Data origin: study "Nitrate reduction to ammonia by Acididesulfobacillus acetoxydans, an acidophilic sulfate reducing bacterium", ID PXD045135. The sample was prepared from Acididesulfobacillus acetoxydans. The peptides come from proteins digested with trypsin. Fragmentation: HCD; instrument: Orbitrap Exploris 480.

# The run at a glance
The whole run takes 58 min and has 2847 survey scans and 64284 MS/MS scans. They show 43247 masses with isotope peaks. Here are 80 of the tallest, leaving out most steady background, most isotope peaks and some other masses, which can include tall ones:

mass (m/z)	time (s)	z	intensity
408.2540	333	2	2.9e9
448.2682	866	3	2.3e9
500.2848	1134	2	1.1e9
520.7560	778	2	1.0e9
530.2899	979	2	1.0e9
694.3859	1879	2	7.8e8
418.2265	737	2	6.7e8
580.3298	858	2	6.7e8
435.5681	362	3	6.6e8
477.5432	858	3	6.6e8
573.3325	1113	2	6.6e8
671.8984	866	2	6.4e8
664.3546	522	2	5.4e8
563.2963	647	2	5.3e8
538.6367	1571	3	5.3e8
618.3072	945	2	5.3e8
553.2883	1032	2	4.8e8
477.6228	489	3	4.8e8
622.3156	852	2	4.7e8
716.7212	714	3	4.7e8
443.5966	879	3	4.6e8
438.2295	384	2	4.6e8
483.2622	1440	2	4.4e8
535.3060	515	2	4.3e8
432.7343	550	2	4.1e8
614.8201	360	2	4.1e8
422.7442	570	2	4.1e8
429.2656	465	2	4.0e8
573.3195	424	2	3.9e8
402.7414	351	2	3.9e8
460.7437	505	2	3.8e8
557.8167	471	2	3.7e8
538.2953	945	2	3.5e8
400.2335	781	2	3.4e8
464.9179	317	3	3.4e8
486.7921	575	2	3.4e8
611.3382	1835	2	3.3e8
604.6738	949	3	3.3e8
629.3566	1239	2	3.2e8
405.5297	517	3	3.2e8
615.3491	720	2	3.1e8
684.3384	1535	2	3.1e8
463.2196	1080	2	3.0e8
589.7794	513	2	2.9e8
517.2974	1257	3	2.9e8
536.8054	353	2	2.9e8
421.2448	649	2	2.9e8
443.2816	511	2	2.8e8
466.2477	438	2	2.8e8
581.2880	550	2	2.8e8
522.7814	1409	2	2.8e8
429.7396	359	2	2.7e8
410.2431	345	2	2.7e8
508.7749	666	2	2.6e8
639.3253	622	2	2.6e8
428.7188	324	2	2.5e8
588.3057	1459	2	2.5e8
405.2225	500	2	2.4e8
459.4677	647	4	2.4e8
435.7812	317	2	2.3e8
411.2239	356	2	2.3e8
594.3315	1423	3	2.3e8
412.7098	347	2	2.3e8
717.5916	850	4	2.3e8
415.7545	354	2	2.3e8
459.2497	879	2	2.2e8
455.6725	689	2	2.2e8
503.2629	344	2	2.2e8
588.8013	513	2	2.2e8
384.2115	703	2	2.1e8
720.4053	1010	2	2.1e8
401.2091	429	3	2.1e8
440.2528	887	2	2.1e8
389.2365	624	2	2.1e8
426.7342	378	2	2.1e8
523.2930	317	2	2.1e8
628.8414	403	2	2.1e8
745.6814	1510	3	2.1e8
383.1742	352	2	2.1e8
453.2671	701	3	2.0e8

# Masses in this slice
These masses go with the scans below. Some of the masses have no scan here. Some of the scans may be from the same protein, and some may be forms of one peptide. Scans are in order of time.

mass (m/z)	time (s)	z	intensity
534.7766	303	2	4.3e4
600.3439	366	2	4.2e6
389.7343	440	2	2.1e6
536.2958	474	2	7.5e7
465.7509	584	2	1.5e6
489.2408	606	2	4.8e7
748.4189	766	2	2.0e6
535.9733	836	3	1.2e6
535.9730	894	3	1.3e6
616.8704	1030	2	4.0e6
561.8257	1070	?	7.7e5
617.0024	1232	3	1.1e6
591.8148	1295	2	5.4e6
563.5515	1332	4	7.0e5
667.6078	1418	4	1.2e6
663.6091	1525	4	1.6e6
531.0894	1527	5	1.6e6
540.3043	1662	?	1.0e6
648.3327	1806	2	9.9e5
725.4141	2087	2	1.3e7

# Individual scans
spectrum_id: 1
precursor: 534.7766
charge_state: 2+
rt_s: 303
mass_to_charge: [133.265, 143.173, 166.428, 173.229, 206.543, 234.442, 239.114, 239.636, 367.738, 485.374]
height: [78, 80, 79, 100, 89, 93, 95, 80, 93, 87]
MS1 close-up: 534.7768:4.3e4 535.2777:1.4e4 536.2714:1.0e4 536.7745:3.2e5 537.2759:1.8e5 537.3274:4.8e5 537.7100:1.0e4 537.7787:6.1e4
Best candidate: THTSHKETK
Match confidence: 0.60
Lower-ranked matches: none in contention
Source protein: Large ribosomal subunit protein bL33 (rpmG, A0A8S0XAM7), if the peptide is right
Assigned peaks: b2 at 239.114

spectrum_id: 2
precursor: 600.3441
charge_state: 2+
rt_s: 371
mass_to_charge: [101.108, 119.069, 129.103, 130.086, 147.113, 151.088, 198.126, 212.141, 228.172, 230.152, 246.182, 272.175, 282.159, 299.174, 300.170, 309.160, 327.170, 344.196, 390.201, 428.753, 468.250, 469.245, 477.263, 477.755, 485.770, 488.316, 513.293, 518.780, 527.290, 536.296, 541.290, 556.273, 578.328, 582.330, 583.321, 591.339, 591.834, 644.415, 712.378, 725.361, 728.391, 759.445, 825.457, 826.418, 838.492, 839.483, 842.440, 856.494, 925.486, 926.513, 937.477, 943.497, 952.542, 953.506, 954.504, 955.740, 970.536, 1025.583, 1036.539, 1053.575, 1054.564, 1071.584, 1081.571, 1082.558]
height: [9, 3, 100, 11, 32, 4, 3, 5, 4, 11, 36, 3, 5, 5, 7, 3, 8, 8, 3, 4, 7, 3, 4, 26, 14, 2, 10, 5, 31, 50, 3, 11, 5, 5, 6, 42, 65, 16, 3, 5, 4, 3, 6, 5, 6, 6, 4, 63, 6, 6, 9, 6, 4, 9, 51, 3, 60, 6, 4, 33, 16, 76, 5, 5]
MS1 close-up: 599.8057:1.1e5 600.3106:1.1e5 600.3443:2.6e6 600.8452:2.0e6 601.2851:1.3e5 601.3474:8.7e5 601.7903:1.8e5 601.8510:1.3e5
Best candidate: KTNPDRLEVK
Match confidence: 0.99
Lower-ranked matches: none in contention
Source protein: Large ribosomal subunit protein bL33 (rpmG, A0A8S0XAM7)
Assigned peaks: a1 at 101.108, y1-H2O at 129.103, y1-NH3 at 130.086, y1 at 147.113, b2-H2O at 212.141, y2-H2O at 228.172, b2 at 230.152, y2 at 246.182, b3-NH3 at 327.170, b3 at 344.196, y7(2+) at 428.753, b8-NH3(2+) at 469.245, y8-NH3(2+) at 477.263, b8(2+) at 477.755, y8(2+) at 485.770, y4 at 488.316, b9-NH3(2+) at 518.780, b9(2+) at 527.290, y9(2+) at 536.296, b5 at 556.273, precursor-H2O(2+) at 591.339, precursor-NH3(2+) at 591.834, y5 at 644.415, b6 at 712.378, y6 at 759.445, b7 at 825.457, y7 at 856.494, a8 at 926.513, b8-NH3 at 937.477, y8-NH3 at 953.506, b8 at 954.504, y8 at 970.536, a9 at 1025.583, b9-NH3 at 1036.539, b9 at 1053.575, y9-NH3 at 1054.564, y9 at 1071.584

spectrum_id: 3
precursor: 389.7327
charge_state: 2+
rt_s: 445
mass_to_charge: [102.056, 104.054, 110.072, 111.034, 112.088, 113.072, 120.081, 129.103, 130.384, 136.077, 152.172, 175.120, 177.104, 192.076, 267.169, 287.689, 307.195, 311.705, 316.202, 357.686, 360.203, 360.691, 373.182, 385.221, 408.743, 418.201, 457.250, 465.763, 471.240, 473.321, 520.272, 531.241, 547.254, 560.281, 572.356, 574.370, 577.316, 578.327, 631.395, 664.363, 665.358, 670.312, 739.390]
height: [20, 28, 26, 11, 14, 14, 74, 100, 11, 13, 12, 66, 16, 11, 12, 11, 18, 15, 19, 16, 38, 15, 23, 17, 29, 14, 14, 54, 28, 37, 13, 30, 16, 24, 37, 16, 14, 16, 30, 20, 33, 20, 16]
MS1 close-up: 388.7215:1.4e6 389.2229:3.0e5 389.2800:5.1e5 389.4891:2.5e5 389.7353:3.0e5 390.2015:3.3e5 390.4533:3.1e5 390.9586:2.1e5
Best candidate: FGTGKLR
Match confidence: 0.95
Lower-ranked matches: none in contention
Source protein: Probable nitronate monooxygenase (DEACI_0862, A0A8S0W9N1)
Assigned peaks: imm. R-NH3 at 112.088, imm. F at 120.081, y1 at 175.120, a2 at 177.104, y5(2+) at 287.689, y6-H2O(2+) at 307.195, y6(2+) at 316.202, y4 at 473.321, y5 at 574.370, y6 at 631.395

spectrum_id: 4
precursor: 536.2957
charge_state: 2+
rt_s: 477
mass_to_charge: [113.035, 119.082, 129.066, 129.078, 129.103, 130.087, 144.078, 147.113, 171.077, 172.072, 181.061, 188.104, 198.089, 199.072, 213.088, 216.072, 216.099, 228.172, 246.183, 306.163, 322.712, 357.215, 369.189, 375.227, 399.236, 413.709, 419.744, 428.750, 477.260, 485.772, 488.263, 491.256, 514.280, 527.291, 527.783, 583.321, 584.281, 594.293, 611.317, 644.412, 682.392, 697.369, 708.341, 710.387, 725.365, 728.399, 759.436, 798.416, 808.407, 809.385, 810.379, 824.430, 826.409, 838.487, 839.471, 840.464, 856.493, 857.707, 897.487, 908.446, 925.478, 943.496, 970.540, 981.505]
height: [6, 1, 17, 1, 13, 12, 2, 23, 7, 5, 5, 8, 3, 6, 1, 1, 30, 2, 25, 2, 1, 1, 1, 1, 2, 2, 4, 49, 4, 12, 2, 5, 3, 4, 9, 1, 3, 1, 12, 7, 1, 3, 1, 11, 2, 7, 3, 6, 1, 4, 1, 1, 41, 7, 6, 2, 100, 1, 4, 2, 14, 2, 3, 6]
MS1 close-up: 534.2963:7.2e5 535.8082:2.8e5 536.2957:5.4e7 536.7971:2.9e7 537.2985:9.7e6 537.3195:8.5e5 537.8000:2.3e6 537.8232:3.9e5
Relative to scan 2, the neutral mass is about 128.10 Da lighter. Shared peaks include scan 2's y1, y2, y5, y6, y7, y7(2+), y8 and y8(2+). Moved by the same mass, divided by the ion's charge: scan 2's b3 to 216.099 (b2 here), b6 to 584.281 (b5 here), b7 to 697.369 (b6 here), b8 to 826.409 (b7 here), b8(2+) to 413.709 (b7(2+) here).
Best candidate: TNPDRLEVK
Match confidence: 0.99
Lower-ranked matches: none in contention
Source protein: Large ribosomal subunit protein bL33 (rpmG, A0A8S0XAM7)
Assigned peaks: y1-H2O at 129.103, y1-NH3 at 130.087, y1 at 147.113, a2 at 188.104, b2-H2O at 198.089, b2-NH3 at 199.072, internal PD at 213.088, b2 at 216.099, y2-H2O at 228.172, y2 at 246.183, y5(2+) at 322.712, y3-H2O at 357.215, internal PDR at 369.189, y3 at 375.227, internal RLE at 399.236, b7(2+) at 413.709, y7-H2O(2+) at 419.744, y7(2+) at 428.750, y8-NH3(2+) at 477.260, y8(2+) at 485.772, precursor-H2O(2+) at 527.291, precursor-NH3(2+) at 527.783, b5 at 584.281, internal PDRLE at 611.317, y5 at 644.412, b6 at 697.369, internal PDRLEV at 710.387, y6 at 759.436, a7 at 798.416, b7-NH3 at 809.385, b7 at 826.409, y7-H2O at 838.487, y7-NH3 at 839.471, y7 at 856.493, a8 at 897.487, b8-NH3 at 908.446, b8 at 925.478, y8 at 970.540

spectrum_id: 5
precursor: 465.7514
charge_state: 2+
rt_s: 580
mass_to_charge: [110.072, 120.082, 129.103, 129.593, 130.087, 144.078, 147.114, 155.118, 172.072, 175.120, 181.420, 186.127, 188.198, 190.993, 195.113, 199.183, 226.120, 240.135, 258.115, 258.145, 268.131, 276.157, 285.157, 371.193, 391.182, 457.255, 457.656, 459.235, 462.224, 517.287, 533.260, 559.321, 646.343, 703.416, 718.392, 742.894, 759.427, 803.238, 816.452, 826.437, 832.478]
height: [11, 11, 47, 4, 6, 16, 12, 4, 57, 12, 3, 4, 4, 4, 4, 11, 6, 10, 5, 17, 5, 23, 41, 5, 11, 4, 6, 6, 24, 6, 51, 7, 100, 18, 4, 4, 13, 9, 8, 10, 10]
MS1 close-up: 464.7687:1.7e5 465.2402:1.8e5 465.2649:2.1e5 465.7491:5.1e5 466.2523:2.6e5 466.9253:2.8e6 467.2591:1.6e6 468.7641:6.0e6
Best candidate: NGIIAADEK
Match confidence: 0.99
Lower-ranked matches: none in contention
Source protein: 3-isopropylmalate dehydratase large subunit (leuC, A0A8S0XXE3)
Assigned peaks: y1-H2O at 129.103, y1-NH3 at 130.087, a2 at 144.078, y1 at 147.114, b2 at 172.072, y2-H2O at 258.145, b3-NH3 at 268.131, y2 at 276.157, b3 at 285.157, internal IAAD at 371.193, y3 at 391.182, y4 at 462.224, y5 at 533.260, y6 at 646.343, y7 at 759.427, y8 at 816.452

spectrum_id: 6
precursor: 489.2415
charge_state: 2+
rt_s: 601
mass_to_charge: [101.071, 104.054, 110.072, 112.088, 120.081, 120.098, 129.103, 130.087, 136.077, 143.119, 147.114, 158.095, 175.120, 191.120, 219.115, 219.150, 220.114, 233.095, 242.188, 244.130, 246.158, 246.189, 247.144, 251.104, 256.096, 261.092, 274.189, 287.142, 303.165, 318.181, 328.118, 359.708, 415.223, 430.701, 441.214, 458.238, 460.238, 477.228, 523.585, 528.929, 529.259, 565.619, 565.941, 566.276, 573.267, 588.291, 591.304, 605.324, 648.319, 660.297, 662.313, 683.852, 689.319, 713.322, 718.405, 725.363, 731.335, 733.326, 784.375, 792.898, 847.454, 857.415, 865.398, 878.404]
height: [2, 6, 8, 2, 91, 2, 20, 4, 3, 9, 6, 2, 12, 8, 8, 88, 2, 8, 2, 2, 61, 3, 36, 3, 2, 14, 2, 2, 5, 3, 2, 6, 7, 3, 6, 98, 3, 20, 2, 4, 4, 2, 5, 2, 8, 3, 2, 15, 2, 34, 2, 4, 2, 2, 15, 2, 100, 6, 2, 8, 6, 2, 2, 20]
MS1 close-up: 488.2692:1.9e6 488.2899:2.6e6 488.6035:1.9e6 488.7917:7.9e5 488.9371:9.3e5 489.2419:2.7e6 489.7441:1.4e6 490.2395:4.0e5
Best candidate: VFASDPDAR
Match confidence: 0.99
Lower-ranked matches: none in contention
Source protein: 3-isopropylmalate dehydratase large subunit (leuC, A0A8S0XXE3)
Assigned peaks: imm. R-NH3 at 112.088, imm. F at 120.081, y1-NH3 at 158.095, y1 at 175.120, internal FA-CO at 191.120, internal FA at 219.115, a2 at 219.150, y2 at 246.158, b2 at 247.144, b3 at 318.181, internal DPD at 328.118, y8-H2O(2+) at 430.701, y4-NH3 at 441.214, y4 at 458.238, y5 at 573.267, y6 at 660.297, y7-H2O at 713.322, y7 at 731.335, y8 at 878.404

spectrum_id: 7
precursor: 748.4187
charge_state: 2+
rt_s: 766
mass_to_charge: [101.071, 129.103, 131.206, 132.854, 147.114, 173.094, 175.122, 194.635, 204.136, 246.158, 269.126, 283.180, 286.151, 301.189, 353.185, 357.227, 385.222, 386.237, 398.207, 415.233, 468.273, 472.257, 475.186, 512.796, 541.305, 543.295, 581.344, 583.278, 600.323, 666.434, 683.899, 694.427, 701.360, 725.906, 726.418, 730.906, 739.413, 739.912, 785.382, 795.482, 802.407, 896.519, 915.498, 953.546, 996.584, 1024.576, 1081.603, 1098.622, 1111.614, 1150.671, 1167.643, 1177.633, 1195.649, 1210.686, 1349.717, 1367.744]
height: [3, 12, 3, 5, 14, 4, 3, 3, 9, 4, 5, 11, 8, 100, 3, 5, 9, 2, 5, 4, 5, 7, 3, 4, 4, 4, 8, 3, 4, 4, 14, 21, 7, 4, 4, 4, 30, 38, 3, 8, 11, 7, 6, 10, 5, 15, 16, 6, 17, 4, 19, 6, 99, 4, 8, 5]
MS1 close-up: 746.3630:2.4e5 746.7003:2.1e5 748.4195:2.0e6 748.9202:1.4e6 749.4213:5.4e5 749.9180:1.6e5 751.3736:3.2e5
Best candidate: ERVPVITTGAGNPGK
Match confidence: 0.99
Lower-ranked matches: none in contention
Source protein: Probable nitronate monooxygenase (DEACI_0862, A0A8S0W9N1)
Assigned peaks: y1-H2O at 129.103, y1 at 147.114, y2 at 204.136, b2-NH3 at 269.126, y3-H2O at 283.180, b2 at 286.151, y3 at 301.189, a3 at 357.227, b3 at 385.222, y4-NH3 at 398.207, y4 at 415.233, b9-H2O(2+) at 468.273, y5 at 472.257, b10(2+) at 512.796, b11(2+) at 541.305, y6 at 543.295, b5 at 581.344, y7-NH3 at 583.278, y7 at 600.323, a6 at 666.434, y14(2+) at 683.899, b6 at 694.427, y8 at 701.360, precursor-H2O(2+) at 739.413, precursor-NH3(2+) at 739.912, y9-NH3 at 785.382, b7 at 795.482, y9 at 802.407, b8 at 896.519, y10 at 915.498, b9 at 953.546, a10 at 996.584, b10 at 1024.576, b11 at 1081.603, y12 at 1111.614, b12-H2O at 1177.633, b12 at 1195.649, y13 at 1210.686, b14 at 1349.717

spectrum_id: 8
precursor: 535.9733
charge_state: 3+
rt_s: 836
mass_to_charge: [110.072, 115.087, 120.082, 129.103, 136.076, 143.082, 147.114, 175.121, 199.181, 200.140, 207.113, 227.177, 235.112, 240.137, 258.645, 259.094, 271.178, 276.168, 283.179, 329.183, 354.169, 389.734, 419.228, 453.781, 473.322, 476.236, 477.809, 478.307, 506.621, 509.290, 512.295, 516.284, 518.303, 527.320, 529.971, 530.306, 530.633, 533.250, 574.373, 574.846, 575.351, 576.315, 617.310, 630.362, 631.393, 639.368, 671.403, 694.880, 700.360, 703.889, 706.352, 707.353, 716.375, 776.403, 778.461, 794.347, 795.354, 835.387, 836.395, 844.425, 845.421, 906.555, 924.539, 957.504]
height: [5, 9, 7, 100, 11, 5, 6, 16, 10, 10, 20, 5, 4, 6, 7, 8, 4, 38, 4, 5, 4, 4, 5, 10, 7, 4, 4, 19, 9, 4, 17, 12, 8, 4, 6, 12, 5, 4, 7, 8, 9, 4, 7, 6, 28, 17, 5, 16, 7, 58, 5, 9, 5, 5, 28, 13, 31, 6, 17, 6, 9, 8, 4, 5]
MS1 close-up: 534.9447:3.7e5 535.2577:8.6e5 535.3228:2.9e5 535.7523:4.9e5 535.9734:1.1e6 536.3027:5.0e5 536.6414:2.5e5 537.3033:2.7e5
Against scan 3, the neutral mass is about 827.45 Da heavier. Shared peaks include that scan's y1, y4, y5 and y6.
Best candidate: AKEELEKFGTGKLR
Match confidence: 0.99
Lower-ranked matches: none in contention
Source protein: Probable nitronate monooxygenase (DEACI_0862, A0A8S0W9N1)
Assigned peaks: imm. F at 120.082, y1 at 175.121, b2 at 200.140, y2-NH3 at 271.178, b3 at 329.183, y7(2+) at 389.734, y8(2+) at 453.781, y4 at 473.322, y13(3+) at 512.295, y9(2+) at 518.303, precursor-H2O(3+) at 529.971, y5 at 574.373, y10(2+) at 574.846, y10(2+) iso1 at 575.351, y11-H2O(2+) at 630.362, y6 at 631.393, y11(2+) at 639.368, y12-H2O(2+) at 694.880, b6 at 700.360, y12(2+) at 703.889, y7 at 778.461, y8 at 906.555, b8-H2O at 957.504

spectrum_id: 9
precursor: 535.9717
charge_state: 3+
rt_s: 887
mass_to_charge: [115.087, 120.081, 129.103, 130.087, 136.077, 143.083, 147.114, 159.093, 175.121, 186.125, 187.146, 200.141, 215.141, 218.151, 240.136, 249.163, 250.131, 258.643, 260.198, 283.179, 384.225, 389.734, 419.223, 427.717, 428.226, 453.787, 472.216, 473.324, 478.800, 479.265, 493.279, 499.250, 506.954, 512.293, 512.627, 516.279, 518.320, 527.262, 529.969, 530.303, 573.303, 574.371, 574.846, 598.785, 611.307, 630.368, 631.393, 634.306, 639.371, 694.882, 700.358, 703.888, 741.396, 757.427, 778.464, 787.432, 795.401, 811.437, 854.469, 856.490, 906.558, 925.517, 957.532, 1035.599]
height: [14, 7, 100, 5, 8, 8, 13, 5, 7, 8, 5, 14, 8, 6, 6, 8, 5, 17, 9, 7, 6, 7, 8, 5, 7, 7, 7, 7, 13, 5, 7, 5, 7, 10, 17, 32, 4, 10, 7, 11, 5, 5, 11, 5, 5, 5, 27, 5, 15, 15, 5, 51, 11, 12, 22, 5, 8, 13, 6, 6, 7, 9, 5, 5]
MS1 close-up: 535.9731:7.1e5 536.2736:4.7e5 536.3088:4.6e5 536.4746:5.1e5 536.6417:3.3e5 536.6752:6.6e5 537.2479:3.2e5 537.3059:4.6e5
The same precursor as scan 8. Shared peaks include scan 8's y7, y7(2+), y8, y8(2+), y10(2+), y11(2+), y12(2+) and y13(3+).
Best candidate: AKEELEKFGTGKLR
Match confidence: 0.99
Lower-ranked matches: none in contention
Source protein: Probable nitronate monooxygenase (DEACI_0862, A0A8S0W9N1)
Assigned peaks: imm. F at 120.081, y1 at 175.121, b2 at 200.141, y7(2+) at 389.734, y8(2+) at 453.787, y4 at 473.324, b8-H2O(2+) at 479.265, y13(3+) at 512.293, y13(3+) iso1 at 512.627, precursor-H2O(3+) at 529.969, precursor-NH3(3+) at 530.303, y5 at 574.371, y10(2+) at 574.846, y11-H2O(2+) at 630.368, y6 at 631.393, y11(2+) at 639.371, y12-H2O(2+) at 694.882, b6 at 700.358, y12(2+) at 703.888, y7 at 778.464, y8 at 906.558, y9 at 1035.599
Likely interfering peptide: ITVLAGPSGAGK/2 at m/z 535.82, with y1 at 147.114, b2 at 215.141, y6 at 516.279, y7 at 573.303, y9 at 757.427, y10 at 856.490

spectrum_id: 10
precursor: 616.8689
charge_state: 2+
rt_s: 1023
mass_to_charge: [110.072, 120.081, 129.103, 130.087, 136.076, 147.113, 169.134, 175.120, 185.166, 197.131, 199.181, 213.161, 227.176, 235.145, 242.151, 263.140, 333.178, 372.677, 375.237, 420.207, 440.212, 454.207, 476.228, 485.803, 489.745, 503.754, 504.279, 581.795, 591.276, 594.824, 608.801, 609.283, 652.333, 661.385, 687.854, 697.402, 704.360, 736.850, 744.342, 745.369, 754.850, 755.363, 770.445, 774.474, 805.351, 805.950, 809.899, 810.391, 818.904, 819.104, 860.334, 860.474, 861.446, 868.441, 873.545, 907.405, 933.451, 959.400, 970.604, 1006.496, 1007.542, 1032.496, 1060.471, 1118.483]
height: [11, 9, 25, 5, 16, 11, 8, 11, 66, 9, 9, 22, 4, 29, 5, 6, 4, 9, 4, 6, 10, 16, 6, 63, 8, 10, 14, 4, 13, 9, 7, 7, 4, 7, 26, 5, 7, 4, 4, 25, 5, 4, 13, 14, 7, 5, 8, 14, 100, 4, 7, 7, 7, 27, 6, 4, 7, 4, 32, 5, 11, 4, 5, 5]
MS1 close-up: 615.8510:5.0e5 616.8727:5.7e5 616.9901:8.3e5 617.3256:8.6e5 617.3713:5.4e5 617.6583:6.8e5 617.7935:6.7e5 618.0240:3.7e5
Best candidate: YVPVLKEVGTK
Match confidence: 0.99
Lower-ranked matches: none in contention
Source protein: Probable nitronate monooxygenase (DEACI_0862, A0A8S0W9N1)
Assigned peaks: y1-H2O at 129.103, y1-NH3 at 130.087, imm. Y at 136.076, y1 at 147.113, a2 at 235.145, b2 at 263.140, y9(2+) at 485.803, y6 at 661.385, y7 at 774.474, y8 at 873.545, y9 at 970.604
Likely interfering peptide: IVFDADRAEKLGNSGEK/3 at m/z 616.99, with b2 at 213.161, y3 at 333.178, y4 at 420.207, y6 at 591.276, y7 at 704.360

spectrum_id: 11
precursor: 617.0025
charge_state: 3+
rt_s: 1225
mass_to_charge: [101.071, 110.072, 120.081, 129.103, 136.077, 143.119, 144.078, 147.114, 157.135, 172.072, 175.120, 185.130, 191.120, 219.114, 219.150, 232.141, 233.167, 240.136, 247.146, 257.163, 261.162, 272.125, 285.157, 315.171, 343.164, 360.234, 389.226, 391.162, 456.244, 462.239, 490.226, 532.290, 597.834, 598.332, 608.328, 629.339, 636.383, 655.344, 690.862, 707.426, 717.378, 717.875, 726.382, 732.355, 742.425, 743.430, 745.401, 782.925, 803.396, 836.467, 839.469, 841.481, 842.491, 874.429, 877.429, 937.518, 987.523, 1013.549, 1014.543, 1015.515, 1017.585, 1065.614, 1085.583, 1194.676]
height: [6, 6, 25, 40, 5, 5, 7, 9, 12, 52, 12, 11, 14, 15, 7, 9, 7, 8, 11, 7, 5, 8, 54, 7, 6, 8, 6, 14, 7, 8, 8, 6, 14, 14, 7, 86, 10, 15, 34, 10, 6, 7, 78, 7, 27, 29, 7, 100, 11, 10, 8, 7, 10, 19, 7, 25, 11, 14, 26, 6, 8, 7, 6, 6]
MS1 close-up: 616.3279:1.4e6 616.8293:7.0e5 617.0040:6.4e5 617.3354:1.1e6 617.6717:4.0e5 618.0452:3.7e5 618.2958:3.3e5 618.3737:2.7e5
Against scan 5, the neutral mass is about 918.50 Da heavier. The peaks in common include scan 5's b2 and b3. Moved by the same mass: scan 5's y1 to 1065.614 (y9 here).
Best candidate: NGIIAADEKTEAYLKGR
Match confidence: 0.99
Lower-ranked matches: none in contention
Source protein: 3-isopropylmalate dehydratase large subunit (leuC, A0A8S0XXE3)
Assigned peaks: imm. Y at 136.077, a2 at 144.078, internal IA-CO at 157.135, b2 at 172.072, y1 at 175.120, internal IA at 185.130, y2 at 232.141, a3 at 257.163, b3 at 285.157, y3 at 360.234, y10(2+) at 597.834, y10(2+) iso1 at 598.332, y5 at 636.383, b7 at 655.344, y12(2+) at 690.862, y6 at 707.426, y13-H2O(2+) at 717.378, y13-NH3(2+) at 717.875, y13(2+) at 726.382, y14(2+) at 782.925, y7 at 836.467, y15(2+) at 839.469, y8 at 937.518, y9 at 1065.614
Likely interfering peptide: FAGDVLPASAAGR/2 at m/z 616.33, with b2 at 219.114, b4 at 391.162, y6 at 532.290, y7 at 629.339, y8 at 742.425, y11 at 1013.549

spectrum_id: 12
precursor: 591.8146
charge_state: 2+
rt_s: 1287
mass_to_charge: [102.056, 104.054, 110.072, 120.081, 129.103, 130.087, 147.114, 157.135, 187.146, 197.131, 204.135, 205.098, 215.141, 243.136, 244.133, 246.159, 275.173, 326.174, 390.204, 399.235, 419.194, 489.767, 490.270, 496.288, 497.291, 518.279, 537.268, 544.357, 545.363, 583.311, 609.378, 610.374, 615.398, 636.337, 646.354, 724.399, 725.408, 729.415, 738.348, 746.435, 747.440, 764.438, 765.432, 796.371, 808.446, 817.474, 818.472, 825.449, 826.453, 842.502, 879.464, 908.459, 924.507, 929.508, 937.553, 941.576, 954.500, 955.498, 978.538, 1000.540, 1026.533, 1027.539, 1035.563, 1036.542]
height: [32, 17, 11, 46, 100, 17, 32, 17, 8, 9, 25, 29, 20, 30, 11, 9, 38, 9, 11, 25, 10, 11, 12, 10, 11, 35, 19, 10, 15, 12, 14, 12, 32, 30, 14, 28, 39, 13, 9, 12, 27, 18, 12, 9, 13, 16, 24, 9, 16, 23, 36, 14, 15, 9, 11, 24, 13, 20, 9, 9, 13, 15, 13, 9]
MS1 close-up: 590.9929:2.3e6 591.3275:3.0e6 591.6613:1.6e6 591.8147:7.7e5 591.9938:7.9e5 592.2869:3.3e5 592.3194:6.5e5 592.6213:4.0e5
Best candidate: FGVDKVFDAGK
Match confidence: 0.99
Lower-ranked matches: none in contention
Source protein: 3-isopropylmalate dehydratase large subunit (leuC, A0A8S0XXE3)
Assigned peaks: imm. F at 120.081, y1-H2O at 129.103, y1-NH3 at 130.087, y1 at 147.114, y2 at 204.135, b2 at 205.098, y3 at 275.173, y4 at 390.204, b4 at 419.194, y9(2+) at 489.767, internal DKVF at 490.270, y10(2+) at 518.279, y5 at 537.268, precursor-NH3(2+) at 583.311, y6 at 636.337, b6 at 646.354, y7-H2O at 746.435, y7 at 764.438, y8 at 879.464, b8 at 908.459, y9 at 978.538, y10 at 1035.563
Likely interfering peptide: RIEPLDTEAMAQIRK/3 at m/z 590.99, with b3 at 399.235, b4 at 496.288, y4 at 544.357, b5 at 609.378, y5 at 615.398, b6 at 724.399, y7 at 817.474, b7 at 825.449, b8 at 954.500

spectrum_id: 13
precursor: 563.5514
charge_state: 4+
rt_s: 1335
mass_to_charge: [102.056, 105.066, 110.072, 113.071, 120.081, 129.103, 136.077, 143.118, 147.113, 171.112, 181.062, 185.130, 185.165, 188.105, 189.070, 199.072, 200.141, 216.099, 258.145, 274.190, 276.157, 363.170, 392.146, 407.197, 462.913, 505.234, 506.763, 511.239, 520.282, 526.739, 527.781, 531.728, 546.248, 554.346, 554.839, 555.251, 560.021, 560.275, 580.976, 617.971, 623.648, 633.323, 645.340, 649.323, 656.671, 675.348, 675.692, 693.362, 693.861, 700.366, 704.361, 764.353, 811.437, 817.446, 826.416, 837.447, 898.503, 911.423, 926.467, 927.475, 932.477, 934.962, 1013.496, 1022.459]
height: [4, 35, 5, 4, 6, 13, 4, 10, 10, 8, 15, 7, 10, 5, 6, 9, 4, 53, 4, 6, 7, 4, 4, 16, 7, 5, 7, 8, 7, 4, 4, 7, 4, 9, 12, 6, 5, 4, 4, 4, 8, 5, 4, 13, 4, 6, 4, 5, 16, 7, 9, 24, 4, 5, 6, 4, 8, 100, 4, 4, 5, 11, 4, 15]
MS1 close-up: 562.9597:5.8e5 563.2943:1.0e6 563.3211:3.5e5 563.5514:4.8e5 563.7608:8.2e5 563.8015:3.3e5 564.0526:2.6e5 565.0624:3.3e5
Best candidate: VALVPDHFTPNKDIASAEQAK
Match confidence: 0.90
Lower-ranked matches: none in contention
Source protein: 3-isopropylmalate dehydratase large subunit (leuC, A0A8S0XXE3)
Assigned peaks: imm. E at 102.056, imm. H at 110.072, imm. F at 120.081, y1-H2O at 129.103, a2 at 143.118, y1 at 147.113, b2 at 171.112, y2-H2O at 200.141, y17(3+) at 623.648, y6 at 633.323, y18(3+) at 656.671, y7 at 704.361, y8 at 817.446, y17-NH3(2+) at 926.467, y9 at 932.477, y17(2+) at 934.962
Likely interfering peptide: SQFDEIMEK/2 at m/z 563.76, with b2 at 216.099, y2 at 276.157, b3 at 363.170, y3 at 407.197, y4 at 520.282, y5 at 649.323, y6 at 764.353, y7 at 911.423

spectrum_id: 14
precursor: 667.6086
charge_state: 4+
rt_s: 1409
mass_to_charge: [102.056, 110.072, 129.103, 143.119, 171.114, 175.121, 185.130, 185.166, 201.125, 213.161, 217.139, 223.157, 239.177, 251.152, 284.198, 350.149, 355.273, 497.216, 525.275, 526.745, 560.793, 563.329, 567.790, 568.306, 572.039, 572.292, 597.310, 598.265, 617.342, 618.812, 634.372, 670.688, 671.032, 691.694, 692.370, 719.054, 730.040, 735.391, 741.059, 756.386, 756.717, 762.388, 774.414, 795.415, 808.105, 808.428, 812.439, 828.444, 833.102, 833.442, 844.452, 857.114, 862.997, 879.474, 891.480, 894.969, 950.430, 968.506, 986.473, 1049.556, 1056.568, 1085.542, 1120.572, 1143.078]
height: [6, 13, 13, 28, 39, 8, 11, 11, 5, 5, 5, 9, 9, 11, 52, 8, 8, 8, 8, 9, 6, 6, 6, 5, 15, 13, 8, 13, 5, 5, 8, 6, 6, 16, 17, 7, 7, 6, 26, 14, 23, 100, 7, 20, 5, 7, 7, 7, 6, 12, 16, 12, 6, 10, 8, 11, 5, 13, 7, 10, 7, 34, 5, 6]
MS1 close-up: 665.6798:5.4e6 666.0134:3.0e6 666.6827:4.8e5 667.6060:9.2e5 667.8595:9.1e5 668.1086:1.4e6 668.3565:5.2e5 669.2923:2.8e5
Against scan 13, the neutral mass is about 416.23 Da heavier. Recurring here: that scan's b2. Moved by the same mass, divided by the ion's charge: scan 13's y1 to 563.329 (y4 here), y6 to 1049.556 (y9 here), y7 to 1120.572 (y10 here), y17(2+) to 1143.078 (y20(2+) here), y17(3+) to 762.388 (y20(3+) here).
Best candidate: VALVPDHFTPNKDIASAEQAKLM(+15.99)R
Match confidence: 0.99
Lower-ranked matches: none in contention
Source protein: 3-isopropylmalate dehydratase large subunit (leuC, A0A8S0XXE3)
Assigned peaks: imm. E at 102.056, imm. H at 110.072, a2 at 143.119, b2 at 171.114, y1 at 175.121, internal AL at 185.130, internal LV-CO at 185.166, internal LV at 213.161, b3 at 284.198, internal PDH at 350.149, internal PDHF at 497.216, y9(2+) at 525.275, y10(2+) at 560.793, y4 at 563.329, internal PDHFT at 598.265, y11(2+) at 617.342, y5 at 634.372, y18(3+) at 691.694, y19(3+) at 730.040, y20(3+) at 762.388, b14(2+) at 774.414, y21(3+) at 795.415, y22(3+) at 833.102, y22(3+) iso1 at 833.442, y15(2+) at 844.452, b8 at 879.474, y7 at 891.480, y16(2+) at 894.969, y17(2+) at 968.506, y9 at 1049.556, y19-H2O(2+) at 1085.542, y10 at 1120.572, y20(2+) at 1143.078

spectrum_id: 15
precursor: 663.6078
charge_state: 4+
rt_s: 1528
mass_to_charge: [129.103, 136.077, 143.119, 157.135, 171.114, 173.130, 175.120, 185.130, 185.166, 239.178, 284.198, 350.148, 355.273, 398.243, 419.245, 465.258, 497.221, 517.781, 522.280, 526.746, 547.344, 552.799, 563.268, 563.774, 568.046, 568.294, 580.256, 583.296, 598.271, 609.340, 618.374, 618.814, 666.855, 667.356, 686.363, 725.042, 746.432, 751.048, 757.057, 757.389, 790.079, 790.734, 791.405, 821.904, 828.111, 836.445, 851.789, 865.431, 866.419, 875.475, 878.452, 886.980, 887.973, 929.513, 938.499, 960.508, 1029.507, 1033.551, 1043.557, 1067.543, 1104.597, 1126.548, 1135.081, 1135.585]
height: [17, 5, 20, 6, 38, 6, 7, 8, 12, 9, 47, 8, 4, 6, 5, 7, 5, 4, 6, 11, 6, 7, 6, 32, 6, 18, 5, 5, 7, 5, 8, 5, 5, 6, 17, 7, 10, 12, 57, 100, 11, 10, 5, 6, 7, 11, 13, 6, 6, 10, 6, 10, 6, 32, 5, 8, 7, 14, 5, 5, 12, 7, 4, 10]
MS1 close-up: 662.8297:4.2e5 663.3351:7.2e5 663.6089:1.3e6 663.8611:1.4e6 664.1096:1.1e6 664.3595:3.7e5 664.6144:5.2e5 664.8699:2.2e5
Against scan 14, this peptide measures about 16.00 Da lighter. Shared peaks include that scan's b2, b3 and y1. Shifted by that mass, divided by the ion's charge: scan 14's y5 to 618.374, y7 to 875.475, y9 to 1033.551, y10(2+) to 552.799, y11(2+) to 609.340.
Best candidate: VALVPDHFTPNKDIASAEQAKLMR
Match confidence: 0.99
Lower-ranked matches: none in contention
Source protein: 3-isopropylmalate dehydratase large subunit (leuC, A0A8S0XXE3)
Assigned peaks: a2 at 143.119, internal AL-CO at 157.135, b2 at 171.114, y1 at 175.120, internal AL at 185.130, b3 at 284.198, internal PDH at 350.148, y3 at 419.245, internal PDHF at 497.221, y4 at 547.344, y10(2+) at 552.799, y11(2+) at 609.340, y5 at 618.374, y12(2+) at 666.855, y12(2+) iso1 at 667.356, y18(3+) at 686.363, y6 at 746.432, y20(3+) at 757.057, y20(3+) iso1 at 757.389, y21(3+) at 790.079, y15(2+) at 836.445, y7 at 875.475, y16-NH3(2+) at 878.452, y16(2+) at 886.980, y17(2+) at 960.508, y9 at 1033.551, y10 at 1104.597, y20(2+) at 1135.081, y20(2+) iso1 at 1135.585

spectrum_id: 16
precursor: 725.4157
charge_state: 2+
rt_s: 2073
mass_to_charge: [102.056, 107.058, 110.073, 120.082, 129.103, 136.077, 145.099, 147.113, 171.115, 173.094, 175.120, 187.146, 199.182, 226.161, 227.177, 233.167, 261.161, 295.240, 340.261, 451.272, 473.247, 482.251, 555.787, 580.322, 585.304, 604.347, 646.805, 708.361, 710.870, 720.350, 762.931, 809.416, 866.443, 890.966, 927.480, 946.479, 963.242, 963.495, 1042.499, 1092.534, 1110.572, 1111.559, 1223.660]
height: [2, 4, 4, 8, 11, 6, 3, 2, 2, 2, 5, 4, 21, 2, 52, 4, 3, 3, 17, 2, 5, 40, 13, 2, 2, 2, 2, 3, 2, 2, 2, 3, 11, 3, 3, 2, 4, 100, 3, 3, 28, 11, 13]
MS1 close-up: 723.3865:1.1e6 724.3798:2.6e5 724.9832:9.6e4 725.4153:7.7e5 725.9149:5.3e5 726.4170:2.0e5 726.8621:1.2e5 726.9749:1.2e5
Best candidate: LLIFPGTQEIYR
Match confidence: 0.99
Lower-ranked matches: none in contention
Source protein: 3-isopropylmalate dehydratase large subunit (leuC, A0A8S0XXE3)
Assigned peaks: imm. E at 102.056, imm. F at 120.082, imm. Y at 136.077, y1 at 175.120, a2 at 199.182, b2 at 227.177, internal IF-CO at 233.167, internal IF at 261.161, b3 at 340.261, y3 at 451.272, y8-H2O(2+) at 473.247, y8(2+) at 482.251, y9(2+) at 555.787, y6 at 809.416, y7 at 866.443, y8-NH3 at 946.479, y8 at 963.495, y9 at 1110.572, y10 at 1223.660

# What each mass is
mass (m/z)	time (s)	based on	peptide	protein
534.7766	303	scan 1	THTSHKETK (uncertain)	rpmG, if the peptide is right
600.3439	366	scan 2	KTNPDRLEVK	rpmG
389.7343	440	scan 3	FGTGKLR	Probable nitronate monooxygenase (A0A8S0W9N1)
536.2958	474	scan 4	TNPDRLEVK	rpmG
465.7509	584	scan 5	NGIIAADEK	leuC
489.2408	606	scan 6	VFASDPDAR	leuC
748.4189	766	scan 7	ERVPVITTGAGNPGK	Probable nitronate monooxygenase (A0A8S0W9N1)
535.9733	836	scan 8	AKEELEKFGTGKLR	Probable nitronate monooxygenase (A0A8S0W9N1)
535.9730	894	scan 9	AKEELEKFGTGKLR	Probable nitronate monooxygenase (A0A8S0W9N1)
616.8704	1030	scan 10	YVPVLKEVGTK	Probable nitronate monooxygenase (A0A8S0W9N1)
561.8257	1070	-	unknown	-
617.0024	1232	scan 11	NGIIAADEKTEAYLKGR	leuC
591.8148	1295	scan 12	FGVDKVFDAGK	leuC
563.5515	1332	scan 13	VALVPDHFTPNKDIASAEQAK	leuC
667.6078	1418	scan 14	VALVPDHFTPNKDIASAEQAKLM(+15.99)R	leuC
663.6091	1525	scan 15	VALVPDHFTPNKDIASAEQAKLMR	leuC
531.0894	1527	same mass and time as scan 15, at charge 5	VALVPDHFTPNKDIASAEQAKLMR	leuC
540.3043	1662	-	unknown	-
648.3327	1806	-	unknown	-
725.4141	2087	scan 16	LLIFPGTQEIYR	leuC

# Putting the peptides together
- Scans 2 and 4: 2 peptides of Large ribosomal subunit protein bL33 (rpmG, A0A8S0XAM7). These scans cover residues 24-33 of its 49 residues. Scan 1 may belong here too.
- Scans 3, 7, 8, 9 and 10: 4 peptides of Probable nitronate monooxygenase (DEACI_0862, A0A8S0W9N1). These scans cover residues 96-121 and 258-271 of its 323 residues.
- Scans 5, 6, 11, 12, 13, 14, 15 and 16: 7 peptides of 3-isopropylmalate dehydratase large subunit (leuC, A0A8S0XXE3). These scans cover residues 49-83, 226-242, 249-257 and 327-338 of its 424 residues.